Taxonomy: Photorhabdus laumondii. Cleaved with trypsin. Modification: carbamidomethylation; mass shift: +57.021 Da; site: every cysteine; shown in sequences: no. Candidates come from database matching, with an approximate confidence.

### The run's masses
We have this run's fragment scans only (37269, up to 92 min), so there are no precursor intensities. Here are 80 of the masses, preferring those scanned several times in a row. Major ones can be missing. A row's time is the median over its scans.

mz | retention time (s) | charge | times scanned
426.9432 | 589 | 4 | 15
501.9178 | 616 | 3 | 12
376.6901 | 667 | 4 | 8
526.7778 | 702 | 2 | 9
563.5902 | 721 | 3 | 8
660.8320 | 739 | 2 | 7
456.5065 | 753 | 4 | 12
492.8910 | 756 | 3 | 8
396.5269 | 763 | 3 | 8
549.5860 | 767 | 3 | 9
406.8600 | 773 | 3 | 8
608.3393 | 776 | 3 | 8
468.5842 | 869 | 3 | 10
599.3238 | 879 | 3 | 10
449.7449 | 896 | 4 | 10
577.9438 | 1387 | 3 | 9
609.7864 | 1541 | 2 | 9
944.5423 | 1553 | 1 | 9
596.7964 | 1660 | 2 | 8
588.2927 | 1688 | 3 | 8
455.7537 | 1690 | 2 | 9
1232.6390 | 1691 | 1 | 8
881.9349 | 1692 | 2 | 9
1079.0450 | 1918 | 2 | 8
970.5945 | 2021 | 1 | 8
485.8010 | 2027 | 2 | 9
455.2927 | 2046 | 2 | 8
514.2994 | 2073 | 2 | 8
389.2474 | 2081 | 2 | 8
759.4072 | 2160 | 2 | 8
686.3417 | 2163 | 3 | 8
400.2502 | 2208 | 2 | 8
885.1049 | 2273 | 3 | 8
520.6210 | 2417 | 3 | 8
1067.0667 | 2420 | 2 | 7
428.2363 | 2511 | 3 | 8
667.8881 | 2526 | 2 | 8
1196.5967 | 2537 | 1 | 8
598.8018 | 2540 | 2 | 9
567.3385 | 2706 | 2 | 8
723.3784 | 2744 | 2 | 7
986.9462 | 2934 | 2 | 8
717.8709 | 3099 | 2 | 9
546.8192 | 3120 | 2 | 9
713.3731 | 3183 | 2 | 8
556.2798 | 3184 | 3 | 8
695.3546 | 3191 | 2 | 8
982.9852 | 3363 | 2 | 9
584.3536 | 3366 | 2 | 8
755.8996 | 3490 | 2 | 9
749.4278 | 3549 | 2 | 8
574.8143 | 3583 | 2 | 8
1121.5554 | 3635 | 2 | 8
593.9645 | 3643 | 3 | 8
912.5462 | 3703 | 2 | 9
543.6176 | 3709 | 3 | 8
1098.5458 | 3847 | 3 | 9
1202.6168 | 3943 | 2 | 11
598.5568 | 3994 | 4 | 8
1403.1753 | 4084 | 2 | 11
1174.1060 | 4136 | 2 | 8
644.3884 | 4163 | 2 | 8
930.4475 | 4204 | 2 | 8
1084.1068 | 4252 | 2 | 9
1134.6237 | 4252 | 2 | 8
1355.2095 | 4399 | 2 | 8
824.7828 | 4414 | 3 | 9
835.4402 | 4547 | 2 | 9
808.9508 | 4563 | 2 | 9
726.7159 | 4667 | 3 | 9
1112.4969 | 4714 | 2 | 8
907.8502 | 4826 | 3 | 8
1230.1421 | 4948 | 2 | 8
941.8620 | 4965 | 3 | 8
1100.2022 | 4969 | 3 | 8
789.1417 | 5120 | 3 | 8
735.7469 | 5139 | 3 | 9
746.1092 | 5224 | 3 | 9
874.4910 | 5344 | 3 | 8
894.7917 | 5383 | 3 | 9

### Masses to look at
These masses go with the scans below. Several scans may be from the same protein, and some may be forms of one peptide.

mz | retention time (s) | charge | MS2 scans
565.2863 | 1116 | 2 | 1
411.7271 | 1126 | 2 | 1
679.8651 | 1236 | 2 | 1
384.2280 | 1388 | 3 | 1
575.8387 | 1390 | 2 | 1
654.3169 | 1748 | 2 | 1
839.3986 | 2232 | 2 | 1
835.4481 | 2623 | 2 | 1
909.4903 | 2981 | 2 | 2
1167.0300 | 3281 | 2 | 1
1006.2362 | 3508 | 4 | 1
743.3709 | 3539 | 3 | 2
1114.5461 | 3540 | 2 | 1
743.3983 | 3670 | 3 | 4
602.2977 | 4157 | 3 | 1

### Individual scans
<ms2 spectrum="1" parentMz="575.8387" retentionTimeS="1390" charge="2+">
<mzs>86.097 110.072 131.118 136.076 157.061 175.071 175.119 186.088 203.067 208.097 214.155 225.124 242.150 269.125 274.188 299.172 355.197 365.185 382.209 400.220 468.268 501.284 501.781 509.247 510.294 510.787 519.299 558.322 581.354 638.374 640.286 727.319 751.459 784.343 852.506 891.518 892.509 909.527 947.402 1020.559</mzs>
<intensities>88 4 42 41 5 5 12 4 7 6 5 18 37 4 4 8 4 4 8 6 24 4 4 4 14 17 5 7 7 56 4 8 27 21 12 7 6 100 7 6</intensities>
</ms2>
ID: LQGTIGIGHVR
Assignment confidence: high
Alternatives: nothing close
Source protein: Amidophosphoribosyltransferase (purF, A0A6L9JTY7)
Assignments: y_9 909.527; Imm-L/I 86.097; y_6 638.374; b_2 242.150; y_7 751.459; y_4 468.268; b_2-NH3 225.124; y_10-NH3 2+ 510.787; y_10-H2O 2+ 510.294; y_1 175.119; y_8 852.506; b_4-H2O 382.209; b_3 299.172; y_5 581.354; y_9-H2O 891.518; y_10-NH3 1020.559; y_9-NH3 892.509; b_4 400.220; a_2 214.155; y_10 2+ 519.299; y_2 274.188; int(QG) 186.088; Imm-H 110.072

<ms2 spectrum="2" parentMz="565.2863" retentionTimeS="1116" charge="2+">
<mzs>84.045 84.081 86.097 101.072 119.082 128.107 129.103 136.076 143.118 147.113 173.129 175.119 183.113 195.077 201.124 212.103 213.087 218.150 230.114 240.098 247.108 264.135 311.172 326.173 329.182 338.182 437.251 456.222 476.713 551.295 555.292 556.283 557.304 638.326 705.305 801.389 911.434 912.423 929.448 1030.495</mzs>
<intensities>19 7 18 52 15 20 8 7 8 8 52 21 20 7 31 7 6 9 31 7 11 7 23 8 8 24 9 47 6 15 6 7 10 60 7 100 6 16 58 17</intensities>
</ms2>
ID: VTQYSNVYR
Assignment confidence: high
Alternatives: nothing close
Source protein: Endolytic peptidoglycan transglycosylase RlpA (rlpA, A0A6L9JP21)
Assignments: y_6 801.389; y_5 638.326; y_7 929.448; a_2 173.129; Imm-Q 101.072; y_7-H2O 2+ 456.222; int(TQ) 230.114; b_2 201.124; y_2 338.182; b_3-H2O 311.172; y_1 175.119; b_2-H2O 183.113; Imm-Q-NH3 84.045; y_8 1030.495; y_7-NH3 912.423; y_4 551.295; y_3 437.251; b_3 329.182; Imm-Y 136.076; int(TQ-H2O) 212.103; prec-H2O 2+ 556.283; y_7-H2O 911.434

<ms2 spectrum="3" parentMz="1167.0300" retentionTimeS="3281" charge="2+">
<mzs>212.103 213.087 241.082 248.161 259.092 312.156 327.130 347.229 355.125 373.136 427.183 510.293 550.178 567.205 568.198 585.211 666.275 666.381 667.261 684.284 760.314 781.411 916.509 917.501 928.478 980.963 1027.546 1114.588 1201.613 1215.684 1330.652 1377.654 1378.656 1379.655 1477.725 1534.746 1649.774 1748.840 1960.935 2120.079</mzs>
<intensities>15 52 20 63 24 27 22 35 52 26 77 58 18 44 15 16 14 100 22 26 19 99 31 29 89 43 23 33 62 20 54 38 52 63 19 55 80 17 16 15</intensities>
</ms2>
ID: EENPDVDGFESSVFN[Deamidated]GVYVTK
Assignment confidence: high
Alternatives: nothing close
Source protein: Amidophosphoribosyltransferase (purF, A0A6L9JTY7)
Assignments: y_6 666.381; y_7 781.411; y_8 928.478; y_15 1649.774; int(PDVD) 427.183; y_2 248.161; y_11 1201.613; y_4 510.293; y_14 1534.746; y_12 1330.652; int(PD) 213.087; b_3-H2O 355.125; b_5-H2O 567.205; y_18 2+ 980.963; y_3 347.229; y_10 1114.588; int(PDV) 312.156; b_3 373.136; b_6 684.284; b_2 259.092; y_9 1027.546; int(NPD) 327.130; b_6-NH3 667.261; b_2-H2O 241.082; y_13 1477.725; y_16 1748.840; b_5 585.211; y_18 1960.935; int(NP) 212.103; b_6-H2O 666.275

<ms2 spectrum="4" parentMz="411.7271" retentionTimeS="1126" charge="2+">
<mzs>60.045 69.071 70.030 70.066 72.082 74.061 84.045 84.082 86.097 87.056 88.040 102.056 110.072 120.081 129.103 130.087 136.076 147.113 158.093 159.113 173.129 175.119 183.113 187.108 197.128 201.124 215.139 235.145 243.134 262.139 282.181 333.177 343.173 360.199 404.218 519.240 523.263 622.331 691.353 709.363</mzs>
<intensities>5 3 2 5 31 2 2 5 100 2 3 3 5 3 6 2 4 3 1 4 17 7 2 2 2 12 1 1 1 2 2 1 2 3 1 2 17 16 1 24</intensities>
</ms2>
ID: ISVYNAR
Assignment confidence: high
Alternatives: nothing close
Source protein: Amidophosphoribosyltransferase (purF, A0A6L9JTY7)
Assignments: Imm-L/I 86.097; Imm-V 72.082; y_6 709.363; y_4 523.263; a_2 173.129; y_5 622.331; b_2 201.124; y_1 175.119; Imm-S 60.045; Imm-Y 136.076; int(SV-CO) 159.113; y_3 360.199; b_3-H2O 282.181; b_2-H2O 183.113; Imm-N 87.056; y_3-NH3 343.173; int(SV) 187.108; y_1-NH3 158.093; y_6-H2O 691.353

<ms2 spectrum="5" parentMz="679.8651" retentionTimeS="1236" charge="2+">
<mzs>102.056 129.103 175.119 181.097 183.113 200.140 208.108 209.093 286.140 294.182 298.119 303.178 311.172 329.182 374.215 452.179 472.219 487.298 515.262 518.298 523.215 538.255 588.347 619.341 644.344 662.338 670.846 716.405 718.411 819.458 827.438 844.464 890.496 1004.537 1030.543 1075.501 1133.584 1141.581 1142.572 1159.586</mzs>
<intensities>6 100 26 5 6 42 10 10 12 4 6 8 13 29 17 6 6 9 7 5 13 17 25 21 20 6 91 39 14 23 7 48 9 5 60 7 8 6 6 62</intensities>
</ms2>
ID: AKEWQQTLAQR
Assignment confidence: high
Alternatives: nothing close
Source protein: Endolytic peptidoglycan transglycosylase RlpA (rlpA, A0A6L9JP21)
Assignments: y_9 1159.586; y_8 1030.543; y_7 844.464; b_2 200.140; y_6 716.405; b_3 329.182; y_1 175.119; y_5 588.347; y_10 2+ 644.344; y_3 374.215; b_3-H2O 311.172; y_4 487.298; y_2 303.178; b_4 515.262; y_7-NH3 827.438; b_2-NH3 183.113; y_9-H2O isotope 1142.572; y_9-H2O 1141.581; Imm-E 102.056
Probable co-eluting peptide: QPENATVTTIER/2 at m/z 679.85, with y_4 518.298; y_5 619.341; y_6 718.411; y_7 819.458; y_8 890.496; y_9 1004.537; y_10 1133.584

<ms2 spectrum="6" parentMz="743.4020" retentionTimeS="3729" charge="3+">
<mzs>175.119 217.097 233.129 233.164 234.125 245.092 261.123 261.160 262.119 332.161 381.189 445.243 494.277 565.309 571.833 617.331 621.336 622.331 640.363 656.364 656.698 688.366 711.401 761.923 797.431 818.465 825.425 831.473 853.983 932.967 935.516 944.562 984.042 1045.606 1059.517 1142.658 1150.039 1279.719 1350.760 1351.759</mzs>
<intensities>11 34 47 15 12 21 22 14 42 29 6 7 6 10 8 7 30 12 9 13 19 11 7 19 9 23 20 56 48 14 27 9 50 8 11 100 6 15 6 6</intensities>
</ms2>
ID: FNPYALTAAHPTLPIPSYVR
Assignment confidence: high
Alternatives: nothing close
Source protein: Endolytic peptidoglycan transglycosylase RlpA (rlpA, A0A6L9JP21)
Assignments: y_10 1142.658; y_7 831.473; y_18 2+ 984.042; y_16 2+ 853.983; int(PY-CO) 233.129; b_2 262.119; y_5 621.336; int(PYA) 332.161; y_17 2+ 935.516; y_15 2+ 818.465; int(PY) 261.123; b_2-NH3 245.092; y_18 3+ isotope 656.698; y_14 2+ 761.923; y_11 1279.719; y_18 3+ 656.364; y_5 isotope 622.331; a_2 234.125; y_1 175.119; y_8 944.562; y_11 2+ 640.363; y_9 1045.606; y_10 2+ 571.833; int(PYAL) 445.243; int(PYALTA) 617.331; y_13 2+ 711.401; y_12 isotope 1351.759; y_12 1350.760; int(TAAH) 381.189

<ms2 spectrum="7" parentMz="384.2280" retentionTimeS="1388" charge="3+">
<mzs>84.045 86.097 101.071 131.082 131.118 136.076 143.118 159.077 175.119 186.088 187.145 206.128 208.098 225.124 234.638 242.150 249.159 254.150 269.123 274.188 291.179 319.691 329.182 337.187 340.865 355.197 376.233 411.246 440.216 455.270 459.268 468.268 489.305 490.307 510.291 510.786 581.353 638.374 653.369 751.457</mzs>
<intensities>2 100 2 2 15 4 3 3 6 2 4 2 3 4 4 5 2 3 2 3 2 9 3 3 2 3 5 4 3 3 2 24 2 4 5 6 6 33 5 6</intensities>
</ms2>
Same neutral mass as scan 1, in a different charge state and at about the same time. The peaks in common include that scan's b_2, y_1, y_2, y_4, y_5, y_6 and y_7.
ID: LQGTIGIGHVR
Assignment confidence: high
Alternatives: nothing close
Source protein: Amidophosphoribosyltransferase (purF, A0A6L9JTY7)
Assignments: Imm-L/I 86.097; y_6 638.374; y_4 468.268; y_6 2+ 319.691; y_5 581.353; y_7 751.457; y_1 175.119; y_10-NH3 2+ 510.786; y_7 2+ 376.233; b_2 242.150; y_10-H2O 2+ 510.291; b_2-NH3 225.124; y_4 2+ 234.638; y_3 411.246; y_2 274.188; int(GTIG) 329.182; int(GT) 159.077; y_9 2+ 455.270; Imm-Q-NH3 84.045; int(GT-CO) 131.082; y_5 2+ 291.179; Imm-Q 101.071; y_3 2+ 206.128; int(QG) 186.088

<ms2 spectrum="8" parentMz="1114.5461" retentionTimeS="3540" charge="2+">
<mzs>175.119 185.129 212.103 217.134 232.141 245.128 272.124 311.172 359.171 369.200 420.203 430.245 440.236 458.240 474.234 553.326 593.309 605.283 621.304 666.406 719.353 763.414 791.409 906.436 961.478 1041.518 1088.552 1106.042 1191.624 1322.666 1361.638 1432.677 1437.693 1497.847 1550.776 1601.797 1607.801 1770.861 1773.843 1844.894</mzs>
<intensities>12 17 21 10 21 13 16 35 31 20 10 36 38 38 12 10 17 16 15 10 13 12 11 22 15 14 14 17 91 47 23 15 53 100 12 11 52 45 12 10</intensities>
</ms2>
ID: FPNVYGIDMPNANELIAHGR
Assignment confidence: high
Alternatives: nothing close
Source protein: Amidophosphoribosyltransferase (purF, A0A6L9JTY7)
Assignments: y_11 1191.624; y_13 1437.693; y_15 1607.801; y_12 1322.666; y_16 1770.861; b_4 458.240; y_4 440.236; a_4 430.245; int(PNV) 311.172; b_3 359.171; b_8 906.436; int(PN) 212.103; y_2 232.141; y_3 369.200; prec-NH3 2+ 1106.042; int(IA) 185.129; a_5 593.309; b_5 621.304; b_2 245.128; y_13 2+ 719.353; y_14 1550.776; a_7 763.414; y_1 175.119; int(PNVY) 474.234; b_7 791.409; y_5 553.326; y_6 666.406; a_2 217.134
Probable co-eluting peptide: GDVLADGPSTDLGELALGQNMR/2 at m/z 1115.05, with b_3 272.124; y_3 420.203; y_5 605.283; y_10 1088.552; y_15 1601.797; y_17 1773.843; y_18 1844.894

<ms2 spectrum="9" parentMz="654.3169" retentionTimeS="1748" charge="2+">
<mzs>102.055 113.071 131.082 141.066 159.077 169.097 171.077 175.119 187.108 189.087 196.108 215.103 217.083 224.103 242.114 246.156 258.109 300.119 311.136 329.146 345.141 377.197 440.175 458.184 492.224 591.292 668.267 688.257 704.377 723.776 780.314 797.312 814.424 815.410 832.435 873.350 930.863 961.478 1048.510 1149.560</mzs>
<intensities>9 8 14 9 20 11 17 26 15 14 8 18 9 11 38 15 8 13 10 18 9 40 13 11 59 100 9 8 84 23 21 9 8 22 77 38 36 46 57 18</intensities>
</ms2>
ID: GTTSEQIVDMAR
Assignment confidence: high
Alternatives: nothing close
Source protein: Amidophosphoribosyltransferase (purF, A0A6L9JTY7)
Assignments: y_5 591.292; y_6 704.377; y_7 832.435; y_4 492.224; y_9 1048.510; y_8 961.478; y_3 377.197; b_3-H2O 242.114; y_1 175.119; y_7-NH3 815.410; b_2 159.077; b_4-H2O 329.146; int(VD) 215.103; y_10 1149.560; int(TS-H2O) 171.077; int(VD-CO) 187.108; y_2 246.156; a_2 131.082; int(TS) 189.087; b_5-H2O 458.184; b_2-H2O 141.066; int(SE) 217.083; Imm-E 102.055; int(SEQ) 345.141; y_7-H2O 814.424; int(EQ) 258.109

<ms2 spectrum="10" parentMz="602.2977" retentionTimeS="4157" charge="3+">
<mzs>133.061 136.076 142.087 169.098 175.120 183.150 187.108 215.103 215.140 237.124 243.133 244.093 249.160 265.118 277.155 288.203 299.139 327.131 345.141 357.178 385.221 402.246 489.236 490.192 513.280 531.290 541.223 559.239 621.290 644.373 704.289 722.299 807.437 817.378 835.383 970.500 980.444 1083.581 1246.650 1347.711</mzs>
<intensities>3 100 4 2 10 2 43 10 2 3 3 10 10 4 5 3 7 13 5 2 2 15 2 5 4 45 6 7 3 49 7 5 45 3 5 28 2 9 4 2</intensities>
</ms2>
ID: DVDQTYLYYLENLR
Assignment confidence: high
Alternatives: nothing close
Source protein: Amidophosphoribosyltransferase (purF, A0A6L9JTY7)
Assignments: Imm-Y 136.076; y_5 644.373; y_4 531.290; y_6 807.437; a_2 187.108; y_7 970.500; y_3 402.246; int(YY) 327.131; int(DQ) 244.093; int(YL-CO) 249.160; b_2 215.103; y_1 175.120; y_8 1083.581; int(YY-CO) 299.139; b_5 559.239; b_6-H2O 704.289; b_5-H2O 541.223; int(DQT) 345.141; b_7 835.383; int(YL) 277.155; b_6 722.299; y_4-H2O 513.280; int(TY) 265.118; y_9 1246.650; int(TY-CO) 237.124; y_2 288.203; int(LE) 243.133; b_7-H2O 817.378; b_8-H2O 980.444; int(LEN) 357.178; int(LE-CO) 215.140; y_3-NH3 385.221

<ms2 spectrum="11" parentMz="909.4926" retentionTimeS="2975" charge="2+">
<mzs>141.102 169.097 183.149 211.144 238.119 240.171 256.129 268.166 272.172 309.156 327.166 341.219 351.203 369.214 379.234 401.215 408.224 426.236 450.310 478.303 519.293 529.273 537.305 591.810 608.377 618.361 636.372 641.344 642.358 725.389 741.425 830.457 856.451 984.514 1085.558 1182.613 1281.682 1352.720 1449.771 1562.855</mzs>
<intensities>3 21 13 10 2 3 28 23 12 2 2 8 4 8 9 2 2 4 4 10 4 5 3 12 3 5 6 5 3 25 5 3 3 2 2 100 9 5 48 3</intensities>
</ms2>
ID: SAPLPAVPTQDVLGAEPR
Assignment confidence: high
Alternatives: nothing close
Source protein: Endolytic peptidoglycan transglycosylase RlpA (rlpA, A0A6L9JP21)
Assignments: y_11 1182.613; y_14 1449.771; b_3 256.129; y_14 2+ 725.389; int(PAV) 268.166; int(AP) 169.097; int(PL-CO) 183.149; y_11 2+ 591.810; y_2 272.172; int(PL) 211.144; int(PLPAV) 478.303; int(APLP) 379.234; y_12 1281.682; b_4 369.214; a_4 341.219; b_7 636.372; b_7-H2O 618.361; y_12 2+ 641.344; y_7 741.425; y_13 1352.720; y_5 529.273; b_4-H2O 351.203; b_6-H2O 519.293; int(VPTQ) 426.236; b_6 537.305; a_7 608.377; y_6 642.358; y_16 2+ 830.457; y_15 1562.855; y_8 856.451; int(AP-CO) 141.102; y_10 1085.558; int(PTQ-H2O) 309.156; y_3 401.215; b_3-H2O 238.119; y_9 984.514; int(PTQ) 327.166

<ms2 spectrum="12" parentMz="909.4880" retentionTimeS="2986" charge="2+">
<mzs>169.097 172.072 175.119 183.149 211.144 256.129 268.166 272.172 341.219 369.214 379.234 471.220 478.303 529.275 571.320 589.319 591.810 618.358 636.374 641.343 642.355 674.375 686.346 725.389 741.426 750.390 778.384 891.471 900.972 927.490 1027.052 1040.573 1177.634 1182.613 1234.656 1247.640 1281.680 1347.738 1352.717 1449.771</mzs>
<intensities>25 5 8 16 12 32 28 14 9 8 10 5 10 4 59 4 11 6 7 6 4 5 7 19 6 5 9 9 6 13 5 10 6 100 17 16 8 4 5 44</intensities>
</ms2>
Same precursor as scan 11 and at about the same time. The peaks in common include scan 11's y_7, y_11, y_11 2+, y_12, y_12 2+, y_13, y_14 and y_14 2+.
ID: SAPLPAVPTQDVLGAEPR
Assignment confidence: fairly high
Alternatives: nothing close
Source protein: Endolytic peptidoglycan transglycosylase RlpA (rlpA, A0A6L9JP21)
Assignments: y_11 1182.613; y_14 1449.771; b_3 256.129; int(PAV) 268.166; int(AP) 169.097; y_14 2+ 725.389; int(PL-CO) 183.149; y_2 272.172; int(PL) 211.144; y_11 2+ 591.810; int(PLPAV) 478.303; int(APLP) 379.234; a_4 341.219; y_12 1281.680; y_1 175.119; b_4 369.214; b_7 636.374; y_7 741.426; b_7-H2O 618.358; y_12 2+ 641.343; prec-NH3 2+ 900.972; y_13 1352.717; y_5 529.275; y_6 642.355

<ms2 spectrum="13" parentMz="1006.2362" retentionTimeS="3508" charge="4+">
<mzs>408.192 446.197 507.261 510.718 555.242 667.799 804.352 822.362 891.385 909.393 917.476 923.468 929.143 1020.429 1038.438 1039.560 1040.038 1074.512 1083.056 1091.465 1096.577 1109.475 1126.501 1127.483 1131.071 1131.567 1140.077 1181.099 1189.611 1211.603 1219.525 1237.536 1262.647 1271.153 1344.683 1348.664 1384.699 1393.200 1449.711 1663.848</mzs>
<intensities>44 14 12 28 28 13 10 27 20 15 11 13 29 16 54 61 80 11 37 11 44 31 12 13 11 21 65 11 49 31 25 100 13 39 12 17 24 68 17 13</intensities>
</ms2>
ID: YPTAGSSSASEAQPFYVNSPFGITLTHN[Deamidated]GNLTNAHELK
Assignment confidence: medium
Alternatives: YPTAGSSSASEAQPFYVNSPFGITLTHNGNLTN[Deamidated]AHELK - very low; YPTAGSSSASEAQPFYVNSPFGITLTHNGN[Deamidated]LTNAHELK - very low
These differ only in where the modification sits.
Source protein: Amidophosphoribosyltransferase (purF, A0A6L9JTY7)
Assignments for the first candidate: b_13 1237.536; y_25 2+ 1393.200; y_21 2+ 1140.077; y_9 1039.560; b_11 1038.438; y_22 2+ 1189.611; y_10 1096.577; int(PFY) 408.192; y_23 2+ 1271.153; y_20 2+ 1083.056; y_11 1211.603; b_12 1109.475; y_25 3+ 929.143; b_9 822.362; b_13-H2O 1219.525; y_25-NH3 2+ 1384.699; y_21-NH3 2+ 1131.567; b_10-H2O 891.385; y_13 1449.711; y_12 1348.664; b_11-H2O 1020.429; b_10 909.393; int(NSPF) 446.197; y_15 1663.848; y_24 2+ 1344.683; int(PFYV) 507.261; y_21-H2O 2+ 1131.071; b_12-H2O 1091.465; y_22-NH3 2+ 1181.099; y_17 2+ 917.476; b_9-H2O 804.352

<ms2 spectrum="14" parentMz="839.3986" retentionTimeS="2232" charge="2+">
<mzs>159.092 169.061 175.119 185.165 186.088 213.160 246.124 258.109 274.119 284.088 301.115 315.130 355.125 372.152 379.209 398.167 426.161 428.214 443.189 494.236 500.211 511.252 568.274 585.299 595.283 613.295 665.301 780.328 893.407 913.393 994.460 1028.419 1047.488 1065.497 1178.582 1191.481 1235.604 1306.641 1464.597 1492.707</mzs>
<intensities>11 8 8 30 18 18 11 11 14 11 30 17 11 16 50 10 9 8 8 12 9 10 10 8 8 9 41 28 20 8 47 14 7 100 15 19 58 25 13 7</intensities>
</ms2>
ID: GQDAAGIATIDGNN[Deamidated]GFR
Assignment confidence: high
Alternatives: nothing close
Source protein: Amidophosphoribosyltransferase (purF, A0A6L9JTY7)
Assignments: y_10 1065.497; y_12 1235.604; y_3 379.209; y_9 994.460; y_6 665.301; b_3 301.115; y_7 780.328; y_13 1306.641; y_8 893.407; b_2 186.088; int(QDA) 315.130; b_4 372.152; y_11 1178.582; y_4 494.236; b_4-NH3 355.125; b_3-NH3 284.088; int(DAA) 258.109; b_7 613.295; b_6 500.211; b_5-NH3 426.161; y_1 175.119; b_5 443.189; b_7-H2O 595.283; a_7 585.299; b_2-NH3 169.061; y_15 1492.707; y_10-H2O 1047.488

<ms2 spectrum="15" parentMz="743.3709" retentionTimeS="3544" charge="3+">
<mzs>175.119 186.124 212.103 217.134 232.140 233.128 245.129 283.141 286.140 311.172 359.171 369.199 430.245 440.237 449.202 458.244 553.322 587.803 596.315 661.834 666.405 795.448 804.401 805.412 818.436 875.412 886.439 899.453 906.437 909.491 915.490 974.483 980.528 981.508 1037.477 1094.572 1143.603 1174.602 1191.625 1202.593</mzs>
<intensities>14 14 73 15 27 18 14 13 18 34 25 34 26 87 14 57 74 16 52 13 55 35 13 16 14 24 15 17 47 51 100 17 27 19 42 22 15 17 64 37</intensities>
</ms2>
Same neutral mass as scan 8, at another charge and at about the same time. Shared peaks include scan 8's b_8, y_1, y_2, y_3, y_4, y_5, y_6 and y_11.
ID: FPNVYGIDMPNANELIAHGR
Assignment confidence: high
Alternatives: nothing close
Source protein: Amidophosphoribosyltransferase (purF, A0A6L9JTY7)
Assignments: y_4 440.237; y_5 553.322; int(PN) 212.103; y_11 1191.625; b_4 458.244; y_6 666.405; y_11 2+ 596.315; y_8 909.491; b_8 906.437; b_9 1037.477; y_7 795.448; int(PNV) 311.172; y_3 369.199; y_2 232.140; y_9 980.528; a_4 430.245; b_3 359.171; y_10 1094.572; int(GID) 286.140; y_11-NH3 1174.602; y_11-NH3 2+ 587.803; a_2 217.134; y_1 175.119; int(YGID) 449.202; b_2 245.129; y_15 2+ 804.401; int(PNA) 283.141; y_12 2+ 661.834
Probable co-eluting peptide: KINMMEQVLDIPSQEVISR/3 at m/z 744.06, with y_7 818.436; b_7 875.412; y_8 915.490; b_8 974.483; y_10 1143.603; b_10 1202.593

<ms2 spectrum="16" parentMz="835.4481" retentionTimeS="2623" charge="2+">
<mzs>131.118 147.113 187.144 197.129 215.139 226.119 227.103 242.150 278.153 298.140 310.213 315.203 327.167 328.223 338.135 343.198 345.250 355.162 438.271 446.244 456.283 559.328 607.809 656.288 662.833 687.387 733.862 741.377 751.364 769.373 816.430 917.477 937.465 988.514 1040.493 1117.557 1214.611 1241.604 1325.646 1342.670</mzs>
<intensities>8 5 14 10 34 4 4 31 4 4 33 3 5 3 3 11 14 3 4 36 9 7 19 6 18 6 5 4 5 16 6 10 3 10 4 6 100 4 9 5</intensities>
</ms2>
ID: LTIQPEATEQLPAMK
Assignment confidence: high
Alternatives: nothing close
Source protein: Endolytic peptidoglycan transglycosylase RlpA (rlpA, A0A6L9JP21)
Assignments: y_11 1214.611; y_4 446.244; b_2 215.139; b_3-H2O 310.213; int(IQ) 242.150; y_11 2+ 607.809; y_12-H2O 2+ 662.833; a_2 187.144; int(TIQ) 343.198; b_2-H2O 197.129; y_8 917.477; y_9 988.514; b_4 456.283; y_12-NH3 1325.646; y_5 559.328; int(PEATEQ) 656.288; y_10 1117.557; y_6 687.387; y_7 816.430; y_12 1342.670; y_1 147.113; b_4-H2O 438.271; int(QP) 226.119; int(PEA) 298.140; int(PE) 227.103; y_2 278.153; b_3 328.223; int(QPE) 355.162

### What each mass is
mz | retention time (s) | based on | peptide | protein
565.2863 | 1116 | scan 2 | VTQYSNVYR | rlpA
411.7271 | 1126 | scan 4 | ISVYNAR | purF
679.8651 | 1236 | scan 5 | AKEWQQTLAQR | rlpA
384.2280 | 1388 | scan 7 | LQGTIGIGHVR | purF
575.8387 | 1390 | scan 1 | LQGTIGIGHVR | purF
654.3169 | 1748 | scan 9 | GTTSEQIVDMAR | purF
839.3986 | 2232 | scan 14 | GQDAAGIATIDGNN[Deamidated]GFR | purF
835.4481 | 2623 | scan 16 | LTIQPEATEQLPAMK | rlpA
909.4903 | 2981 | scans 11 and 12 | SAPLPAVPTQDVLGAEPR | rlpA
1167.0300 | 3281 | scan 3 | EENPDVDGFESSVFN[Deamidated]GVYVTK | purF
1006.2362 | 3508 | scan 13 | YPTAGSSSASEAQPFYVNSPFGITLTHN[Deamidated]GNLTNAHELK (site uncertain) | purF
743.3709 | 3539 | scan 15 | FPNVYGIDMPNANELIAHGR | purF
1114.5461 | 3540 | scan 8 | FPNVYGIDMPNANELIAHGR | purF
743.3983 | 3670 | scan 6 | FNPYALTAAHPTLPIPSYVR | rlpA
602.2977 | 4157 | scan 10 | DVDQTYLYYLENLR | purF

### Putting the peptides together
- Scans 1, 3, 4, 7, 8, 9, 10, 13, 14 and 15: 8 peptides of Amidophosphoribosyltransferase (purF, A0A6L9JTY7). These scans cover residues 28-44, 64-112, 270-276, 373-384, 402-421 and 449-483 of its 505 residues.
- Scans 2, 5, 6, 11, 12 and 16: 5 peptides of Endolytic peptidoglycan transglycosylase RlpA (rlpA, A0A6L9JP21). These scans cover residues 26-43, 95-114, 223-237, 275-285 and 292-300 of its 332 residues.